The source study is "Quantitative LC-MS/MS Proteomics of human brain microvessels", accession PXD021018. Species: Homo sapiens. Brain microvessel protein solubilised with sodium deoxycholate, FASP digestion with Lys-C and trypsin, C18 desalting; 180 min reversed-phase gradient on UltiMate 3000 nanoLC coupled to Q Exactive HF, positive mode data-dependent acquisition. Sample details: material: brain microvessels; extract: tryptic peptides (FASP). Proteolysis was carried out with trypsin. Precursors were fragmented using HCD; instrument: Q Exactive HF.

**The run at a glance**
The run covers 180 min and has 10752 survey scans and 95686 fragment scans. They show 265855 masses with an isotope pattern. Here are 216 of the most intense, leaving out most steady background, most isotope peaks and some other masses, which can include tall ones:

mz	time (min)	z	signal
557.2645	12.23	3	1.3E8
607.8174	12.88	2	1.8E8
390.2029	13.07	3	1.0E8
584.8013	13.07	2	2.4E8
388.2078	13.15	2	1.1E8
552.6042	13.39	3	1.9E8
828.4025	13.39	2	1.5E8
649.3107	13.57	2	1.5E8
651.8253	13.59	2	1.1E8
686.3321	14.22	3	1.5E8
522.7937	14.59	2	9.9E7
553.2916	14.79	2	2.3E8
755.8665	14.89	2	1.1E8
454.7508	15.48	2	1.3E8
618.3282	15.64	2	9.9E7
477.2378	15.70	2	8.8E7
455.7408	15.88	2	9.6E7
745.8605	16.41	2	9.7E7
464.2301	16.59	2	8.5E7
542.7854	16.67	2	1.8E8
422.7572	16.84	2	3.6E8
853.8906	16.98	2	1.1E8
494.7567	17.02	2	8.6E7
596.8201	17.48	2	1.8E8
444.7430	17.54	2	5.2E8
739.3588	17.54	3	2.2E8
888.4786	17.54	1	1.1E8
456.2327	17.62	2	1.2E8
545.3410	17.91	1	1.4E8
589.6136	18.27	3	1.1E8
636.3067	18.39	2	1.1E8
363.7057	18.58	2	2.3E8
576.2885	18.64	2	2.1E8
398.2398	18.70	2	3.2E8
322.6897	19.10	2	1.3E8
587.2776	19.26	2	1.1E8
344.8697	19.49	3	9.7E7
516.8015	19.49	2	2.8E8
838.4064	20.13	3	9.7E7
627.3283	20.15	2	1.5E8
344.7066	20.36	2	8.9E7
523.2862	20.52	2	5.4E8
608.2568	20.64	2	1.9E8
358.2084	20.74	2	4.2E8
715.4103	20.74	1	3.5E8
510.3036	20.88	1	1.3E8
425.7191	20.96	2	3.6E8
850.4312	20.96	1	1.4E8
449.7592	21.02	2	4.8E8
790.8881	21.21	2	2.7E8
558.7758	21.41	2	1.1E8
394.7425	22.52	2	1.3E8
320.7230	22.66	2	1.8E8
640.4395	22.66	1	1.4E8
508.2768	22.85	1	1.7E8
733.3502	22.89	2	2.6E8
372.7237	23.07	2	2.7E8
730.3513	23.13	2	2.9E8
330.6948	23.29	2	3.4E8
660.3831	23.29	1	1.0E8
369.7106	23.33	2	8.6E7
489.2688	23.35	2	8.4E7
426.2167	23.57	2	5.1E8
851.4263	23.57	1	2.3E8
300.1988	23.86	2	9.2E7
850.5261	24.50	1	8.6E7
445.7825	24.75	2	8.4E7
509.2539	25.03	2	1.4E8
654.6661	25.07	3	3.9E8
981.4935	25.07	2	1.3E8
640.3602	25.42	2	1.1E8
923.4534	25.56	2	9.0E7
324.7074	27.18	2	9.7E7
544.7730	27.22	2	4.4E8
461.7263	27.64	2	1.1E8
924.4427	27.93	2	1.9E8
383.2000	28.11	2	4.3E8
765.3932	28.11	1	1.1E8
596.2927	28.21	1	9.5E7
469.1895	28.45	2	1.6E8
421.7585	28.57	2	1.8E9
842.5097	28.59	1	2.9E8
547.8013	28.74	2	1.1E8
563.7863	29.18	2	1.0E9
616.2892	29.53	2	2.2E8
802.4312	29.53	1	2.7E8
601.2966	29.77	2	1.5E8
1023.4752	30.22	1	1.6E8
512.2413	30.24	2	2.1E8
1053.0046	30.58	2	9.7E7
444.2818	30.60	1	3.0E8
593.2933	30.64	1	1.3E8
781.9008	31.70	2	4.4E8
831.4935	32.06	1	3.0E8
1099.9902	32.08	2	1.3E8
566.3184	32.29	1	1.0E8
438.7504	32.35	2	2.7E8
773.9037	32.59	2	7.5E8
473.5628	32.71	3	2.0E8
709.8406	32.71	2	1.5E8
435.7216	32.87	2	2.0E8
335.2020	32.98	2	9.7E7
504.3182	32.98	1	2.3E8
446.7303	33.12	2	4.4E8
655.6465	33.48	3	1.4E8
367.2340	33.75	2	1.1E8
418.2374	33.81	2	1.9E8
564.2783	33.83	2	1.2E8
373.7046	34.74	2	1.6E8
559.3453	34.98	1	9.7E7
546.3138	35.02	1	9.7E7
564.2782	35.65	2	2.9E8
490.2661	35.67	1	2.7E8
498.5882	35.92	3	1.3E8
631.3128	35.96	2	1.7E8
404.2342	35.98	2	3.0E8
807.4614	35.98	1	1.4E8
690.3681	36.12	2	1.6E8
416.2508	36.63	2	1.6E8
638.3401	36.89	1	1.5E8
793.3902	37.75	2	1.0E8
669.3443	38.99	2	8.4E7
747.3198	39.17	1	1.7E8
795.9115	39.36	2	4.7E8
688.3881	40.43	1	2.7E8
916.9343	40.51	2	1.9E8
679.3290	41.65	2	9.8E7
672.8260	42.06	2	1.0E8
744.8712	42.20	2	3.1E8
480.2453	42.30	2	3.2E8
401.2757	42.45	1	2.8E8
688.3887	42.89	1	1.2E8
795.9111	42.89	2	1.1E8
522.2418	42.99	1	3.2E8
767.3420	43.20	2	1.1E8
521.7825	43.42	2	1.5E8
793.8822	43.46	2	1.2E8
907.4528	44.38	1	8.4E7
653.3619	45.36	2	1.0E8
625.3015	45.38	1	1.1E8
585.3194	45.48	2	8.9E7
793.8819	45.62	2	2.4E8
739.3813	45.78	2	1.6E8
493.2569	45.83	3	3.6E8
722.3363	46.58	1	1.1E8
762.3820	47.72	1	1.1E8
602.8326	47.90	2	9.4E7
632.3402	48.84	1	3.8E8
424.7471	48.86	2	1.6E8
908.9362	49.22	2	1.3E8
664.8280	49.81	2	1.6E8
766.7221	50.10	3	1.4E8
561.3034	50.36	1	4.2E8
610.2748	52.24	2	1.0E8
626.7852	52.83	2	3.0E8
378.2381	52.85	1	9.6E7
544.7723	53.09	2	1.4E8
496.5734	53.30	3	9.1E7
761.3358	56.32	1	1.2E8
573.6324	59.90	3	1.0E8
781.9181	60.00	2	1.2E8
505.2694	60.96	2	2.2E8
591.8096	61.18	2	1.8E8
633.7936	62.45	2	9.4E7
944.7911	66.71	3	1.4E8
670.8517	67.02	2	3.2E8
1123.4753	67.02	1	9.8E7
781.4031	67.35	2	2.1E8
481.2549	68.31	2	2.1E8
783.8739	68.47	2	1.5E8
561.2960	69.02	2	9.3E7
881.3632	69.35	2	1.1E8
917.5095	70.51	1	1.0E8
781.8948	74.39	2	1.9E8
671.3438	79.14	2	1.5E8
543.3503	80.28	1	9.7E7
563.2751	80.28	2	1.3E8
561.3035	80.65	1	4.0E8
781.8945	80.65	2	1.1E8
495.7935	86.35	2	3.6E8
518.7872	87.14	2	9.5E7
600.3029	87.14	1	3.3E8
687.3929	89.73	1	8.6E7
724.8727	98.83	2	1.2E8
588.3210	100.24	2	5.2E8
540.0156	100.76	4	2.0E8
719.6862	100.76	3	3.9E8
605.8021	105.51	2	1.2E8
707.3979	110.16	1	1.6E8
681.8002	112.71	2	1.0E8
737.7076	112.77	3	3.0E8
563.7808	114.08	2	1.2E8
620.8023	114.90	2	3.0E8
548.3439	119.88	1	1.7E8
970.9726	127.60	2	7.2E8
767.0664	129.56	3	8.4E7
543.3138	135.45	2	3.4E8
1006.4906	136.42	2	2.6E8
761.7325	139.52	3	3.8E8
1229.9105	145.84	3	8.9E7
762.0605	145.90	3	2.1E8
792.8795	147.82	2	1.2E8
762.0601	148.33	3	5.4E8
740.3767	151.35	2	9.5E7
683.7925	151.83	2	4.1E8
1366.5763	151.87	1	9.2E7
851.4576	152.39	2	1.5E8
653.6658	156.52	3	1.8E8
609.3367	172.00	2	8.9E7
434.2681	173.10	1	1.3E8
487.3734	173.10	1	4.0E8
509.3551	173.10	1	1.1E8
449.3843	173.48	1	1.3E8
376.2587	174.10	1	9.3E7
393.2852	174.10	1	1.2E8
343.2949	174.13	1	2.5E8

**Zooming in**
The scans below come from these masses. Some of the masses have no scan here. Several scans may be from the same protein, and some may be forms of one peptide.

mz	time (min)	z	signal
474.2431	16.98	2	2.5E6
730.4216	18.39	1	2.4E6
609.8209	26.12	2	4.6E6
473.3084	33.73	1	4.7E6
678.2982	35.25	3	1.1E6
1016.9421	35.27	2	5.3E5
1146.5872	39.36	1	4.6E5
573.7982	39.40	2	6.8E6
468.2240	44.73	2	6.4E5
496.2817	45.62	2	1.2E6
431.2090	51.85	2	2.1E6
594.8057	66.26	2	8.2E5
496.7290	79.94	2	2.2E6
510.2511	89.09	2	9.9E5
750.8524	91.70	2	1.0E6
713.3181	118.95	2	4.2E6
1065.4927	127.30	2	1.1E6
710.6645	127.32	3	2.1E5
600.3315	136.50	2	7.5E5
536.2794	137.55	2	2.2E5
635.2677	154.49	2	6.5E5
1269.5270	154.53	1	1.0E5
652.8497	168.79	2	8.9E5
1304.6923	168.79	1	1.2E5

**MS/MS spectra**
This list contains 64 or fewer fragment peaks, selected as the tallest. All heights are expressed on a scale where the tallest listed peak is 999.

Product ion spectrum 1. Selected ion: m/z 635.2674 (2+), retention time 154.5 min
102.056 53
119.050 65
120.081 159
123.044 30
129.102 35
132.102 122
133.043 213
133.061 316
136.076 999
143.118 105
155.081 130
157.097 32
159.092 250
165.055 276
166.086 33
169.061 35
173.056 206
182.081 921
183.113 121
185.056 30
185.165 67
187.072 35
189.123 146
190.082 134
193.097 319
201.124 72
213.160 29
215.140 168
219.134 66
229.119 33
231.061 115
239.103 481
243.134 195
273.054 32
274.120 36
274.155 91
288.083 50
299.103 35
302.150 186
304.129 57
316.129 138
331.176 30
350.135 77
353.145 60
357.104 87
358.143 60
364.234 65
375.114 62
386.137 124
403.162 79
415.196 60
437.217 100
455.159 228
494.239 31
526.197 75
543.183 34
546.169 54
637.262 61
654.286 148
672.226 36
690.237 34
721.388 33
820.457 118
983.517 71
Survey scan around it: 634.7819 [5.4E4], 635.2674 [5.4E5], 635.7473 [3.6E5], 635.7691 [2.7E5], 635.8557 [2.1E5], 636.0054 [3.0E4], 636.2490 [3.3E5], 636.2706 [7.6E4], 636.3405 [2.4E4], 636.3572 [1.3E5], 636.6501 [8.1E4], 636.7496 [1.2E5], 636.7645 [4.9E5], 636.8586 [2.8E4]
Plausible peptides: {"DDGSWEVIEGY": "99%"}
Ions assigned:
mz,ion
102.056,immonium E
136.076,immonium Y
159.092,immonium W
182.081,y(1)
231.061,b(2)
239.103,y(2)
288.083,b(3)
350.135,y(3)-18
357.104,b(4)-18
375.114,b(4)
403.162,internal SWE
415.196,internal WEV
543.183,b(5)-18
672.226,b(6)-18
690.237,b(6)

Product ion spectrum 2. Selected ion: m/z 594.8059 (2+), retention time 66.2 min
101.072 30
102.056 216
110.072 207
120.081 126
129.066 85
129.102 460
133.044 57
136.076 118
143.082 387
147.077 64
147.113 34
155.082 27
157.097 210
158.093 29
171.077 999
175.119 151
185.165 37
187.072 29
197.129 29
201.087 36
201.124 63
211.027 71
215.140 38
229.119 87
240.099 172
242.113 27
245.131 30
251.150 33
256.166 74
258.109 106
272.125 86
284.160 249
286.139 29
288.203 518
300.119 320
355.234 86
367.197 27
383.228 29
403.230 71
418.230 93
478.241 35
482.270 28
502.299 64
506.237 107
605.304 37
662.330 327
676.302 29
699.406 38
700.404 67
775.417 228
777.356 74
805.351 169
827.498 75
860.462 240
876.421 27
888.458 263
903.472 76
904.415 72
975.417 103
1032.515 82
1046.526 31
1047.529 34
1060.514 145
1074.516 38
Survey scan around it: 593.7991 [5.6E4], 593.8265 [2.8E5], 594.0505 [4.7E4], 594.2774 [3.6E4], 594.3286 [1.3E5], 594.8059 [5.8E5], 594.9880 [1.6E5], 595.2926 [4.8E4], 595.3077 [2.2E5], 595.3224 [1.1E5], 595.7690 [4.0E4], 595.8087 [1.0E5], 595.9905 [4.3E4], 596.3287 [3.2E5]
Plausible peptides: {"GVEQIC(cam)VDIR": "99%"}
Ions assigned:
mz,ion
101.072,immonium Q
102.056,immonium E
129.102,a(2)
133.044,immonium C(cam)
157.097,b(2)
158.093,y(1)-17
175.119,y(1)
286.139,b(3)
288.203,y(2)
403.230,y(3)
502.299,y(4)
662.330,y(5)
775.417,y(6)
903.472,y(7)
1032.515,y(8)

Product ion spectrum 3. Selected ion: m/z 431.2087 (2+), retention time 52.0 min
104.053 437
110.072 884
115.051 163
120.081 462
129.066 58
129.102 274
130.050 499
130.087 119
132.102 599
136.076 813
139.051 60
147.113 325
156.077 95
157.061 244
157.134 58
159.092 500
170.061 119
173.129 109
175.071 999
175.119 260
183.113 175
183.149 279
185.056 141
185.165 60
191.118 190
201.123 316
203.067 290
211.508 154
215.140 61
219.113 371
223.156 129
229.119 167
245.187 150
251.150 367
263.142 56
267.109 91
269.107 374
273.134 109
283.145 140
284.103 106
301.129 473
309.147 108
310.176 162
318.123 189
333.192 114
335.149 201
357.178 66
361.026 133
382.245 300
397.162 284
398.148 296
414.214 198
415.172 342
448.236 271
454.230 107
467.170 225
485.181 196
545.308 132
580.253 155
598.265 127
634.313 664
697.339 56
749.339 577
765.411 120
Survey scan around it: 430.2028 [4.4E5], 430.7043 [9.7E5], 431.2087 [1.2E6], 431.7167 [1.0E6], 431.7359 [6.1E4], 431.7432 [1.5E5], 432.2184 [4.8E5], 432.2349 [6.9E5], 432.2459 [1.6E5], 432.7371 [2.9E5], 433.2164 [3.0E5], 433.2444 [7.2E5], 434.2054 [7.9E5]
Plausible peptides: {"DSNYHLL": "75%"}
Ions assigned:
mz,ion
110.072,immonium H
132.102,y(1)
136.076,immonium Y
175.071,a(2)
185.056,b(2)-18
203.067,b(2)
245.187,y(2)
382.245,y(3)
414.214,internal YHL
415.172,internal NYH
545.308,y(4)

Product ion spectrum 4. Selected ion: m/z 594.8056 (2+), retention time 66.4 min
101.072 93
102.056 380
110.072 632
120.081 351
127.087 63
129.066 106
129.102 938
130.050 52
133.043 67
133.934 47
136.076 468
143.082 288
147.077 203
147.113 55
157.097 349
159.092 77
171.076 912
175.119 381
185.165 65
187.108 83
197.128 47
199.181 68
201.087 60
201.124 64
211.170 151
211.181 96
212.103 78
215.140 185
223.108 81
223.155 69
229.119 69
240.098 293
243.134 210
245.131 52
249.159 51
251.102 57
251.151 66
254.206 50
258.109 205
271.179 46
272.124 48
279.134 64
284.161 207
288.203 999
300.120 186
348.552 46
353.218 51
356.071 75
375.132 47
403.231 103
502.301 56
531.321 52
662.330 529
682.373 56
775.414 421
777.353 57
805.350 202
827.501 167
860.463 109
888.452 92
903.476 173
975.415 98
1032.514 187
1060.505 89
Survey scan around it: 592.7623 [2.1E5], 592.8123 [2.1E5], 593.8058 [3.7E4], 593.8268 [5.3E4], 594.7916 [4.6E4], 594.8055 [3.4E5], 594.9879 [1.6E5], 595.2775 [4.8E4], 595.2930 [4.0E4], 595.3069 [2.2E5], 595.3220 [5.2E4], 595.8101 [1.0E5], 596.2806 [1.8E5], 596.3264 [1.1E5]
The same precursor as scan 2 and at about the same time. Shared peaks include that scan's y(1), y(2), y(3), y(4), y(5), y(6), y(7) and y(8).
Plausible peptides: {"GVEQIC(cam)VDIR": "99%"}
Ions assigned:
mz,ion
101.072,immonium Q
102.056,immonium E
129.102,a(2)
133.043,immonium C(cam)
157.097,b(2)
175.119,y(1)
271.179,y(2)-17
288.203,y(2)
375.132,internal C(cam)VD
403.231,y(3)
502.301,y(4)
662.330,y(5)
775.414,y(6)
903.476,y(7)
1032.514,y(8)

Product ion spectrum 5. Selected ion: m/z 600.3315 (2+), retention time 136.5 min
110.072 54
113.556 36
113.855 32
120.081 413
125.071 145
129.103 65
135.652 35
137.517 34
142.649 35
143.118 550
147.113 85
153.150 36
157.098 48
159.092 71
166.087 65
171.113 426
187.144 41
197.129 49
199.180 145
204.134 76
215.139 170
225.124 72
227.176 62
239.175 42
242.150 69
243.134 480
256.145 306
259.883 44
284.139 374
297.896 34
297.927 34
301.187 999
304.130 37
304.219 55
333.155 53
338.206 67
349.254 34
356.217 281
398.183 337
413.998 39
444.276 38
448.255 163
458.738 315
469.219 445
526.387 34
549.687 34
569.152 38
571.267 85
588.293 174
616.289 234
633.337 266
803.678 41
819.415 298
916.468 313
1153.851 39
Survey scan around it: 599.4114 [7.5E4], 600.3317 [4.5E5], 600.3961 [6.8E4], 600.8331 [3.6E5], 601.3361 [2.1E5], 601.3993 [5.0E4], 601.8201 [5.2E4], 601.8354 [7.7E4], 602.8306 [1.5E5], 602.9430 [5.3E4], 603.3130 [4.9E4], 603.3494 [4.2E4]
Plausible peptides: {"GIIPWNAFPGK": "99%"}
Ions assigned:
mz,ion
120.081,immonium F
129.103,y(1)-18
143.118,a(2)
147.113,y(1)
159.092,immonium W
171.113,b(2)
199.180,internal II-28
204.134,y(2)
227.176,internal II
256.145,internal PW-28
284.139,internal PW
301.187,y(3)
333.155,internal NAF
398.183,internal PWN
448.255,y(4)
458.738,y(8)^2+
469.219,internal PWNA
616.289,internal PWNAF
633.337,y(6)
819.415,y(7)
916.468,y(8)

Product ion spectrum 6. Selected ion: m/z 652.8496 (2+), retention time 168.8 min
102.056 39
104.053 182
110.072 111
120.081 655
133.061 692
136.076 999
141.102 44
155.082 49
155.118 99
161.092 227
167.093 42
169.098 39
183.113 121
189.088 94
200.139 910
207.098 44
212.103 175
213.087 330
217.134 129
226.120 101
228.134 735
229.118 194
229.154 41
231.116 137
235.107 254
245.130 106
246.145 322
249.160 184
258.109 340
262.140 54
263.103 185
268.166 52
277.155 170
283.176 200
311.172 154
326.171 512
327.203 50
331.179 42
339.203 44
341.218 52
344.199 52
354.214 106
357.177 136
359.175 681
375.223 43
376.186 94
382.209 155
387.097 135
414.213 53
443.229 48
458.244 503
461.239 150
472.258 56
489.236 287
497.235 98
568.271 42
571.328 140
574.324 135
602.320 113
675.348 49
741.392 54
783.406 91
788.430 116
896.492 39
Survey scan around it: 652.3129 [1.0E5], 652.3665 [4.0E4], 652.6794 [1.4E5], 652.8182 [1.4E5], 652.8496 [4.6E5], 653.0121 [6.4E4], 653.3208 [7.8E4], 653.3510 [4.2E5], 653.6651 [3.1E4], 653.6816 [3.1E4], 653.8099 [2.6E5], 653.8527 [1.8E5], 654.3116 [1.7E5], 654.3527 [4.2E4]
Plausible peptides: {"NIMVIPDLYLN": "99%"}
Ions assigned:
mz,ion
104.053,immonium M
133.061,y(1)
136.076,immonium Y
200.139,a(2)
213.087,internal PD
228.134,b(2)
229.118,y(2)-17
231.116,internal MV
246.145,y(2)
249.160,internal LY-28
277.155,internal LY
326.171,internal IPD
331.179,a(3)
344.199,internal IMV
359.175,b(3)
458.244,b(4)
489.236,internal PDLY
571.328,b(5)
602.320,internal PDLYL
783.406,b(7)
896.492,b(8)

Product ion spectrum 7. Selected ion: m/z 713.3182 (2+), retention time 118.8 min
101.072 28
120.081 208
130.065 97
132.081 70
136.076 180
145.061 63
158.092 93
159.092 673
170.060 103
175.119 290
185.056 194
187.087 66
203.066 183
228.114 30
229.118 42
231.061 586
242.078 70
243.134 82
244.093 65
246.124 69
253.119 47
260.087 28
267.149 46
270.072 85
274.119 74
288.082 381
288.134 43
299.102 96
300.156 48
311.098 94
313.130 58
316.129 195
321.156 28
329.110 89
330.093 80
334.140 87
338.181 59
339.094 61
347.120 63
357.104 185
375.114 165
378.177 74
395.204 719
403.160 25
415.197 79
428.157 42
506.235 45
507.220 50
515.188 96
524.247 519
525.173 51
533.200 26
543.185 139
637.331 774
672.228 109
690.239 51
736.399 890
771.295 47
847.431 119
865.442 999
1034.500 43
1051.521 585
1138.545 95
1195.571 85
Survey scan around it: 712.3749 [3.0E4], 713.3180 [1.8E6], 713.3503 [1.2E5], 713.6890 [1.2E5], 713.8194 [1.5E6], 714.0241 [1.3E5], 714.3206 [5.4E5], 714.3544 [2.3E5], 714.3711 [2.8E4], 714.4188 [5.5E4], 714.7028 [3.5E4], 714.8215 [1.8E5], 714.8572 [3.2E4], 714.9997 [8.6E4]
Compared with scan 1, the neutral mass is about 156.10 Da heavier. Shared peaks include scan 1's b(2), b(3), b(4) and b(6). Moved by the same mass: that scan's y(1) to 338.181 (y(2) here), y(2) to 395.204 (y(3) here).
Plausible peptides: {"DDGSWEVIEGYR": "99%"}
Ions assigned:
mz,ion
136.076,immonium Y
145.061,internal GS
158.092,y(1)-17
159.092,immonium W
175.119,y(1)
203.066,a(2)
229.118,internal EV
231.061,b(2)
243.134,internal IE
246.124,internal SW-28
260.087,a(3)
270.072,b(3)-18
274.119,internal SW
288.082,b(3)
288.134,internal WE-28
300.156,internal IEG
316.129,internal WE
321.156,y(2)-17
338.181,y(2)
347.120,a(4)
357.104,b(4)-18
375.114,b(4)
378.177,y(3)-17
395.204,y(3)
403.160,internal SWE
415.197,internal WEV
506.235,y(4)-18
507.220,y(4)-17
524.247,y(4)
543.185,b(5)-18
637.331,y(5)
672.228,b(6)-18
690.239,b(6)
736.399,y(6)
771.295,b(7)-18
847.431,y(7)-18
865.442,y(7)
1034.500,y(8)-17
1051.521,y(8)
1138.545,y(9)
1195.571,y(10)

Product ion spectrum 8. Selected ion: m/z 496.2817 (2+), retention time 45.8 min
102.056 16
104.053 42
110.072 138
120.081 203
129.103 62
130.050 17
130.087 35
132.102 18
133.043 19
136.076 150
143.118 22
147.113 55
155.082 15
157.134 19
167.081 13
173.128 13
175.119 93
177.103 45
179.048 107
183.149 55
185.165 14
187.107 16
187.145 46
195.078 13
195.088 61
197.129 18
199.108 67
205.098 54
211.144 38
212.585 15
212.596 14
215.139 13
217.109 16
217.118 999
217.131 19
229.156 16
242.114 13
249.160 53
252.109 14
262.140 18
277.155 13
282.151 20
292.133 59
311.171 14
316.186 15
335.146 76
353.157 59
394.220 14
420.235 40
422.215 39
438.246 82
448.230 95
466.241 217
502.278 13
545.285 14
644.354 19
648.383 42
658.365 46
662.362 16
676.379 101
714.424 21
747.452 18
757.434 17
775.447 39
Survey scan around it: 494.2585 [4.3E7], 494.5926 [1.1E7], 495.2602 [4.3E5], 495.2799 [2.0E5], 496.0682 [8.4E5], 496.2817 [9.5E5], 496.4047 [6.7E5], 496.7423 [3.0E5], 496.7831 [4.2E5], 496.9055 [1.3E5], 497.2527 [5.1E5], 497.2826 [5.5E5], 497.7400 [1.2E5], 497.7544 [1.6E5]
Plausible peptides: {"HGGTIPIVPT": "99%"}
Ions assigned:
mz,ion
102.056,y(1)-18
110.072,immonium H
183.149,internal IP-28
187.145,internal TI-28
195.088,b(2)
197.129,internal VP
199.108,y(2)-18
211.144,internal IP
215.139,internal TI
217.118,y(2)
252.109,b(3)
282.151,b(6)^2+
316.186,y(3)
335.146,b(4)-18
353.157,b(4)
438.246,a(5)
448.230,b(5)-18
466.241,b(5)
545.285,b(6)-18
648.383,a(7)
658.365,b(7)-18
676.379,b(7)
747.452,a(8)
757.434,b(8)-18
775.447,b(8)

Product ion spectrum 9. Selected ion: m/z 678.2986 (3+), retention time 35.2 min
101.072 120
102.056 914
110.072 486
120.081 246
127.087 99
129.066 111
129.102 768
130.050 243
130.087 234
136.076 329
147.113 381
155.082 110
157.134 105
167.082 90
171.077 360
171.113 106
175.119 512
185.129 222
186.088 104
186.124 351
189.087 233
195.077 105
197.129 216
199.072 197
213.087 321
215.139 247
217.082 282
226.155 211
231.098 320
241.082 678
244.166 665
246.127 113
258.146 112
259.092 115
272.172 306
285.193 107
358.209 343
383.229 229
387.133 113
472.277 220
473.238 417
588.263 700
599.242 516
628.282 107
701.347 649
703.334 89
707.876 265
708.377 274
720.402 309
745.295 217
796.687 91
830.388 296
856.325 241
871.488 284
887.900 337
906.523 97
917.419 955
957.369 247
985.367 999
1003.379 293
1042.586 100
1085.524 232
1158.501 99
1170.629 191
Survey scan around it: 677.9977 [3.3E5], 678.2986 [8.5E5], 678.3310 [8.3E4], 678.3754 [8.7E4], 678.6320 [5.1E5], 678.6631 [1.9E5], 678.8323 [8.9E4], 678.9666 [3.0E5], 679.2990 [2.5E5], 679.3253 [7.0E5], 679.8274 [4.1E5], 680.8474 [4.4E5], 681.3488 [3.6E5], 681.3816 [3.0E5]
Plausible peptides: {"EESDRPC(cam)EISEIDDNPK": "99%"}
Ions assigned:
mz,ion
102.056,a(1)
129.102,y(1)-18
130.087,y(1)-17
147.113,y(1)
189.087,internal ES-28
199.072,internal ES-18
217.082,internal ES
226.155,y(2)-18
231.098,a(2)
241.082,b(2)-18
244.166,y(2)
259.092,b(2)
358.209,y(3)
387.133,internal PC(cam)E
473.238,y(4)
588.263,y(5)
599.242,b(5)-18
701.347,y(6)
830.388,y(7)
856.325,b(7)-18
887.900,y(15)^2+
917.419,y(8)
985.367,b(8)-18
1003.379,b(8)

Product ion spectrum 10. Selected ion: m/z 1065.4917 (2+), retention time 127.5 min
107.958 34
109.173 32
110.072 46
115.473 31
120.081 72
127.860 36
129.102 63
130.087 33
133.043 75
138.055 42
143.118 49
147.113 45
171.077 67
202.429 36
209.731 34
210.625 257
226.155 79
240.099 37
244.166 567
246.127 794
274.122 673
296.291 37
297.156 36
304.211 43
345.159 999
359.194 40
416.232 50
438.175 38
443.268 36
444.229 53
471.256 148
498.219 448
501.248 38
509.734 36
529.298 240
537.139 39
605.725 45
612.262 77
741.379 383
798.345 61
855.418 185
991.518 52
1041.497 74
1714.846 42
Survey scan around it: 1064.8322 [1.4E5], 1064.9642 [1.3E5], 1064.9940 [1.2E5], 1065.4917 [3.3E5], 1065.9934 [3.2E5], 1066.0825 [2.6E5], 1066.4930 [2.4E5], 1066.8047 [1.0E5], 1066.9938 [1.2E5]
Plausible peptides: {"C(cam)IAVGESDGSIWNPDGIDPK": "99%"}
Ions assigned:
mz,ion
129.102,y(1)-18
130.087,y(1)-17
133.043,a(1)
147.113,y(1)
226.155,y(2)-18
244.166,y(2)
246.127,a(2)
274.122,b(2)
345.159,b(3)
359.194,y(3)
416.232,a(4)
444.229,b(4)
498.219,internal PDGID
501.248,b(5)
529.298,y(5)
741.379,y(7)
855.418,y(8)
1041.497,y(9)

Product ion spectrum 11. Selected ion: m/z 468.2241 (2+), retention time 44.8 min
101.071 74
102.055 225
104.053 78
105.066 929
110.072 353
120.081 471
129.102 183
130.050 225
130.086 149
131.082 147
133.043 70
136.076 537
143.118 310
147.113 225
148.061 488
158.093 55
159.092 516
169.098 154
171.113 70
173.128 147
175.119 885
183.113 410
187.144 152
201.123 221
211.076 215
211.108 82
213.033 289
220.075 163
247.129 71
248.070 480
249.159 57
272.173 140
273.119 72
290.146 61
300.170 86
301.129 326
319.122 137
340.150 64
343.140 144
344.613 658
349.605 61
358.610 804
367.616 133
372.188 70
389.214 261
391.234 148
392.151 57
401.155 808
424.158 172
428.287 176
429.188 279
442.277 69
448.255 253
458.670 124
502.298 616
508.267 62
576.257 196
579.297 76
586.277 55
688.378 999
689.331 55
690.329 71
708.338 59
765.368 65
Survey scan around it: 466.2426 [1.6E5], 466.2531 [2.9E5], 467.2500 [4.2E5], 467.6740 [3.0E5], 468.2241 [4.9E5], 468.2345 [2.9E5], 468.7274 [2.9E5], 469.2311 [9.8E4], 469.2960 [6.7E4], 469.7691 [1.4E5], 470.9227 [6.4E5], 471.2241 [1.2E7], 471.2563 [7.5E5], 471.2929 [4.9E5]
Plausible peptides: {"SC(cam)WLVDR": "98%"}
Ions assigned:
mz,ion
133.043,immonium C(cam)
158.093,y(1)-17
159.092,immonium W
175.119,y(1)
220.075,a(2)
248.070,b(2)
273.119,y(2)-17
290.146,y(2)
372.188,y(3)-17
389.214,y(3)
502.298,y(4)
688.378,y(5)

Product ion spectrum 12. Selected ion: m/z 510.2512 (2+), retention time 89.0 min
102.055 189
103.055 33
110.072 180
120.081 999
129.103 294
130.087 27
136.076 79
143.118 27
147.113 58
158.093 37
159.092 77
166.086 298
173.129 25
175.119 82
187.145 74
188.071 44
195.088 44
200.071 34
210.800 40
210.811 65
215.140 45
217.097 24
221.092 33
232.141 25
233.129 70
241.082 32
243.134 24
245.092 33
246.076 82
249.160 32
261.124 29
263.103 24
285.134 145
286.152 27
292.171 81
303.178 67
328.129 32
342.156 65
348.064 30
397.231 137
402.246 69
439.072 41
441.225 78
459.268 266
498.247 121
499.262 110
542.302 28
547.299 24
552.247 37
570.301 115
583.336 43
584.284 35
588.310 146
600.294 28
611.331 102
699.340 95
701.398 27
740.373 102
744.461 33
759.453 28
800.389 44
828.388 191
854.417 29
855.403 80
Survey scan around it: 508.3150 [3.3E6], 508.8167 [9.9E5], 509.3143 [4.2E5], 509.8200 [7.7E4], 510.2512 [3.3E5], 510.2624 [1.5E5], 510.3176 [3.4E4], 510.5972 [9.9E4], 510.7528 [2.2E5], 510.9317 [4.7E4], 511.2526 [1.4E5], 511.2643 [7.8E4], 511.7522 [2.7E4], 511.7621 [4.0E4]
Plausible peptides: {"GVFHGIENF": "95%"}
Ions assigned:
mz,ion
102.055,immonium E
110.072,immonium H
120.081,immonium F
129.103,a(2)
166.086,y(1)
195.088,internal HG
215.140,internal IE-28
243.134,internal IE
263.103,y(2)-17
285.134,internal FH
286.152,b(3)-18
342.156,internal FHG
441.225,b(4)
498.247,b(5)
583.336,a(6)
611.331,b(6)
740.373,b(7)
854.417,b(8)

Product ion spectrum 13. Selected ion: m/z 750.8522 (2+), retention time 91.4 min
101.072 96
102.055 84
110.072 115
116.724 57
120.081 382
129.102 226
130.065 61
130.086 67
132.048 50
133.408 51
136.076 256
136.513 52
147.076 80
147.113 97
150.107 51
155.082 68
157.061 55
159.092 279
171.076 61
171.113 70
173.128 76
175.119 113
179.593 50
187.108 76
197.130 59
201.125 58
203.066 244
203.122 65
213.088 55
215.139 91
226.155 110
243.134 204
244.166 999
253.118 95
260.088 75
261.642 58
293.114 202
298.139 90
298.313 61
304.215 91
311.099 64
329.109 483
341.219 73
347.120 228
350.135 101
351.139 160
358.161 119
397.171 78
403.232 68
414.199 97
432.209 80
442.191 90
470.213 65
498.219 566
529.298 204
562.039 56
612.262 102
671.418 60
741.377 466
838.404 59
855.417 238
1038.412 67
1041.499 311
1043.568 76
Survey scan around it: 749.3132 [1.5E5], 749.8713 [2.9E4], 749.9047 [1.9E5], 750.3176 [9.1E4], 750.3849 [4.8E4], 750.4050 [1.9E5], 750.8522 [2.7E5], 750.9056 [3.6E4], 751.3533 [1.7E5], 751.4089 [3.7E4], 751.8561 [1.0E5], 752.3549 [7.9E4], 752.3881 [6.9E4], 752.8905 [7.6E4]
Against scan 10, this peptide measures about 629.28 Da lighter. Shared peaks include scan 10's y(1), y(2), y(5), y(7), y(8) and y(9).
Plausible peptides: {"SDGSIWNPDGIDPK": "99%"}
Ions assigned:
mz,ion
129.102,y(1)-18
130.086,y(1)-17
147.113,y(1)
159.092,immonium W
171.113,internal GI
173.128,internal SI-28
201.125,internal SI
203.066,b(2)
213.088,internal PD
226.155,y(2)-18
244.166,y(2)
260.088,b(3)
329.109,b(4)-18
347.120,b(4)
442.191,b(5)-18
498.219,internal PDGID
529.298,y(5)
741.377,y(7)
855.417,y(8)
1041.499,y(9)

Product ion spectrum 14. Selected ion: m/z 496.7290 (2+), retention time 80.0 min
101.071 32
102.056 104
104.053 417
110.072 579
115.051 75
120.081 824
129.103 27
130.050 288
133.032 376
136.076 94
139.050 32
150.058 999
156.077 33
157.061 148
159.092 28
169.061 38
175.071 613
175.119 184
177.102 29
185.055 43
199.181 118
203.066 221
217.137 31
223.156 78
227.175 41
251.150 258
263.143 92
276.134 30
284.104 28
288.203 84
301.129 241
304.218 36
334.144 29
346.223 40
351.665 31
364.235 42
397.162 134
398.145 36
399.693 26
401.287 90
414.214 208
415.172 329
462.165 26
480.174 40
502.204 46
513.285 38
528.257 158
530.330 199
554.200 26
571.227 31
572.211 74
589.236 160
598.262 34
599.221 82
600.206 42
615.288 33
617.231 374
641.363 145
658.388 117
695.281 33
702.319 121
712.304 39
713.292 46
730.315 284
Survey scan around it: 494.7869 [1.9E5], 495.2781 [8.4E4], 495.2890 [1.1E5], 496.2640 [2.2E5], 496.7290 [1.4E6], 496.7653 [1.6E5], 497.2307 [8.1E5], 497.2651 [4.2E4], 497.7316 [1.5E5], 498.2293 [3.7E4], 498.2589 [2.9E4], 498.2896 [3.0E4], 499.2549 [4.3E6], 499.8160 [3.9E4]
Plausible peptides: {"DSNYHLLM": "98%"}
Ions assigned:
mz,ion
104.053,immonium M
110.072,immonium H
136.076,immonium Y
150.058,y(1)
175.071,a(2)
185.055,b(2)-18
199.181,internal LL-28
203.066,b(2)
223.156,internal HL-28
227.175,internal LL
251.150,internal HL
263.143,y(2)
301.129,internal YH
364.235,internal HLL
414.214,internal YHL
415.172,internal NYH
462.165,b(4)-18
480.174,b(4)
502.204,internal SNYH
513.285,y(4)
528.257,internal NYHL
589.236,a(5)
599.221,b(5)-18
600.206,b(5)-17
617.231,b(5)
702.319,a(6)
712.304,b(6)-18
713.292,b(6)-17
730.315,b(6)

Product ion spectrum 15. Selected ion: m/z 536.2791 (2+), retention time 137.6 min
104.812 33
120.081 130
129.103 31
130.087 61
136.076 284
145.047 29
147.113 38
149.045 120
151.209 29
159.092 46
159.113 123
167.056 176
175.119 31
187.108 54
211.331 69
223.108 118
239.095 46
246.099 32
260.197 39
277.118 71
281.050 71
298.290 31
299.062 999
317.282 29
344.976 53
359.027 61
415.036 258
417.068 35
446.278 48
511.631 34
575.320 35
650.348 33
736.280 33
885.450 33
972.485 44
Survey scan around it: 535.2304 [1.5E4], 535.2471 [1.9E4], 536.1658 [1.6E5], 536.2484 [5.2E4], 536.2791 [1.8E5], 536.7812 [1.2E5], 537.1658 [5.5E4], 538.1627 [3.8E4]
Plausible peptides: {"VSYFEWLK": "95%"}
Ions assigned:
mz,ion
120.081,immonium F
129.103,y(1)-18
130.087,y(1)-17
136.076,immonium Y
147.113,y(1)
159.092,immonium W
159.113,a(2)
187.108,b(2)
260.197,y(2)
446.278,y(3)
575.320,y(4)
885.450,y(6)
972.485,y(7)

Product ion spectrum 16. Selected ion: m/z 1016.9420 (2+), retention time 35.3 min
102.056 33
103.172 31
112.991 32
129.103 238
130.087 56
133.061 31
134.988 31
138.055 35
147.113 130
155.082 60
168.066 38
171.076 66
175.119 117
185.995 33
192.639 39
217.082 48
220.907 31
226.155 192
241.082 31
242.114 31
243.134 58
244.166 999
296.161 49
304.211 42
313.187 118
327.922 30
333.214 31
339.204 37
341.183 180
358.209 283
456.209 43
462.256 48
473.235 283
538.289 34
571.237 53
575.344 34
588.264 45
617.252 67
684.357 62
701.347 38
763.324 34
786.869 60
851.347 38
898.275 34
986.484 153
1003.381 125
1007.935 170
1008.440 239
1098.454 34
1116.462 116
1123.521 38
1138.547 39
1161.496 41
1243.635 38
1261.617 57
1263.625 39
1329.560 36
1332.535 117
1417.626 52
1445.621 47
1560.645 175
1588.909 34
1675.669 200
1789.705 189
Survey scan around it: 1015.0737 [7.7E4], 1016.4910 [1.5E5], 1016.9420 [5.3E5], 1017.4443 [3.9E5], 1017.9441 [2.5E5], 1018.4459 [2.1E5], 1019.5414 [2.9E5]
Same neutral mass as scan 9, at another charge and at about the same time. Shared peaks include scan 9's b(8), y(1), y(2), y(3), y(4), y(5) and y(6).
Plausible peptides: {"EESDRPC(cam)EISEIDDNPK": "99%"}
Ions assigned:
mz,ion
102.056,a(1)
129.103,y(1)-18
130.087,y(1)-17
147.113,y(1)
217.082,internal ES
226.155,y(2)-18
241.082,b(2)-18
243.134,internal EI
244.166,y(2)
341.183,y(3)-17
358.209,y(3)
456.209,y(4)-17
473.235,y(4)
571.237,y(5)-17
588.264,y(5)
617.252,b(5)
701.347,y(6)
786.869,y(13)^2+
1003.381,b(8)
1007.935,p-18^2+
1008.440,p-18^2+ isotope
1098.454,b(9)-18
1116.462,b(9)
1332.535,b(11)
1417.626,a(12)
1445.621,b(12)
1560.645,b(13)
1675.669,b(14)
1789.705,b(15)

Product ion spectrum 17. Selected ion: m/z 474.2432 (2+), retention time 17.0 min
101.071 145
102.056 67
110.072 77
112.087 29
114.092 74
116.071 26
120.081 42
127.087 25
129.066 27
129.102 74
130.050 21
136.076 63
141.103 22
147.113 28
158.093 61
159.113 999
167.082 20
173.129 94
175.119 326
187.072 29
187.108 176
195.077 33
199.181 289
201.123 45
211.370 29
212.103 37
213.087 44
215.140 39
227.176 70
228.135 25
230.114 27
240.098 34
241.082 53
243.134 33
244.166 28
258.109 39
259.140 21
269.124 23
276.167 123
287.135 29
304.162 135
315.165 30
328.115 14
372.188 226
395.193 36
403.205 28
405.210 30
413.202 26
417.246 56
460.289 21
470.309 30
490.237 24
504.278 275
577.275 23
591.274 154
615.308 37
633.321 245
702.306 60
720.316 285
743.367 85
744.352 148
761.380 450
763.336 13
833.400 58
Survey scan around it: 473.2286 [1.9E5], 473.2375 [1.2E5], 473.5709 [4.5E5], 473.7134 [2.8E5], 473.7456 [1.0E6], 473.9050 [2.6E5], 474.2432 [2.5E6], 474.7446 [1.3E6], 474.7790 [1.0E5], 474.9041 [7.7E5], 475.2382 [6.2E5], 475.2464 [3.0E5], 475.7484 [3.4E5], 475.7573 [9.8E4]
Plausible peptides: {"SVQESLER": "99%"}
Ions assigned:
mz,ion
101.071,immonium Q
102.056,immonium E
112.087,immonium R-17
158.093,y(1)-17
159.113,a(2)
173.129,internal SL-28
175.119,y(1)
187.108,b(2)
201.123,internal SL
215.140,internal LE-28
228.135,internal VQ
230.114,internal QE-28
240.098,internal QE-18
243.134,internal LE
258.109,internal QE
287.135,y(2)-17
304.162,y(2)
315.165,b(3)
372.188,y(6)-18^2+
417.246,y(3)
504.278,y(4)
615.308,y(5)-18
633.321,y(5)
743.367,y(6)-18
744.352,y(6)-17
761.380,y(6)

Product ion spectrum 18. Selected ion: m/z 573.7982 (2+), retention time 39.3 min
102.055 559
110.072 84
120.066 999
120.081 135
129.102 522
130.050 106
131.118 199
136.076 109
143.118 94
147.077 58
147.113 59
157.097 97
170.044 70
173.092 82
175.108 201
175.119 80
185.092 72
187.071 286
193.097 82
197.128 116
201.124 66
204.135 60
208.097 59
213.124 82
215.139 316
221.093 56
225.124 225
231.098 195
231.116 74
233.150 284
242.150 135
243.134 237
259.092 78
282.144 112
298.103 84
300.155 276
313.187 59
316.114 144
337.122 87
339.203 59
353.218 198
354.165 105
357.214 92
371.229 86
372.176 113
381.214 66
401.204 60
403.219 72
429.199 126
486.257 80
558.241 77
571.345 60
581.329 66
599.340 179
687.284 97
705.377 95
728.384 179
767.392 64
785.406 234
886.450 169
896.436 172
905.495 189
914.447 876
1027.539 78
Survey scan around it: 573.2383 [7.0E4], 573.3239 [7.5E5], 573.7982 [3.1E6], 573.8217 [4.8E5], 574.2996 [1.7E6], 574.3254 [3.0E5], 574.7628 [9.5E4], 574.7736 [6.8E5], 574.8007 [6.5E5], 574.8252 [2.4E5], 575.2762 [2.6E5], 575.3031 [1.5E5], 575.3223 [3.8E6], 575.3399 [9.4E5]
Plausible peptides: {"KVEELEGEIT": "99%"}
Ions assigned:
mz,ion
102.055,y(1)-18
120.066,y(1)
187.071,internal EG
215.139,y(2)-18
225.124,internal EL-18
231.098,internal EE-28
233.150,y(2)
243.134,internal EL
259.092,internal EE
282.144,internal LEG-18
298.103,internal EGE-18
300.155,internal LEG
316.114,internal EGE
339.203,b(3)-18
354.165,internal EEL-18
357.214,b(3)
372.176,internal EEL
401.204,y(4)-18
429.199,internal ELEG
486.257,b(4)
571.345,a(5)
581.329,b(5)-18
599.340,b(5)
728.384,b(6)
767.392,b(7)-18
785.406,b(7)
886.450,a(8)
896.436,b(8)-18
914.447,b(8)
1027.539,b(9)

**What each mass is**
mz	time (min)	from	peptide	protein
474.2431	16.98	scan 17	SVQESLER	GLUD1 (or a close relative)
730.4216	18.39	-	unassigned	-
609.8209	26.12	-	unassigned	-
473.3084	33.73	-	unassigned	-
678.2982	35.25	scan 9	EESDRPC(cam)EISEIDDNPK	OPALIN
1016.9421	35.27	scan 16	EESDRPC(cam)EISEIDDNPK	OPALIN
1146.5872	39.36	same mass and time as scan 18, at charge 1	KVEELEGEIT	BST2
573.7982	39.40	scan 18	KVEELEGEIT	BST2
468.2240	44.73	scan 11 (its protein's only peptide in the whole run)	SC(cam)WLVDR	TMEM204 (rests on one peptide)
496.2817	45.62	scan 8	HGGTIPIVPT	GLUD1 (or a close relative)
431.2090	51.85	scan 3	DSNYHLL (uncertain)	GLUD1 (or a close relative), if the peptide is right
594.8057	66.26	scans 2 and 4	GVEQIC(cam)VDIR	GPM6B
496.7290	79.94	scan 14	DSNYHLLM	GLUD1
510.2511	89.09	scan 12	GVFHGIENF	GLUD1 (or a close relative)
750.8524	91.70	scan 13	SDGSIWNPDGIDPK	GLUD1 (or a close relative)
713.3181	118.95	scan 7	DDGSWEVIEGYR	GLUD1 (or a close relative)
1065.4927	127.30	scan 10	C(cam)IAVGESDGSIWNPDGIDPK	GLUD1 (or a close relative)
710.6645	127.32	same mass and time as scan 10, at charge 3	C(cam)IAVGESDGSIWNPDGIDPK	GLUD1 (or a close relative)
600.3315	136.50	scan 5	GIIPWNAFPGK	GPM6B
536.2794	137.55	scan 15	VSYFEWLK	GLUD1 (or a close relative)
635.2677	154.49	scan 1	DDGSWEVIEGY	GLUD1 (or a close relative)
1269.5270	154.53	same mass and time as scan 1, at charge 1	DDGSWEVIEGY	GLUD1 (or a close relative)
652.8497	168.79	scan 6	NIMVIPDLYLN	GLUD1
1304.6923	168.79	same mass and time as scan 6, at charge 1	NIMVIPDLYLN	GLUD1

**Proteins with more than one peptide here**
- Scans 1, 6, 7, 8, 10, 12, 13, 14, 15 and 17: 10 peptides of Glutamate dehydrogenase 1, mitochondrial (GLUD1, P00367). These scans cover residues 125-136, 275-283, 327-346, 421-431, 437-444, 461-476 and 481-490 of its 558 residues. 8 of the peptides could also come from a close relative. Scan 3 may belong here too.
- Scans 2, 4 and 5: 2 peptides of Neuronal membrane glycoprotein M6-b (GPM6B, Q13491). These scans cover residues 181-190 and 193-203 of its 265 residues.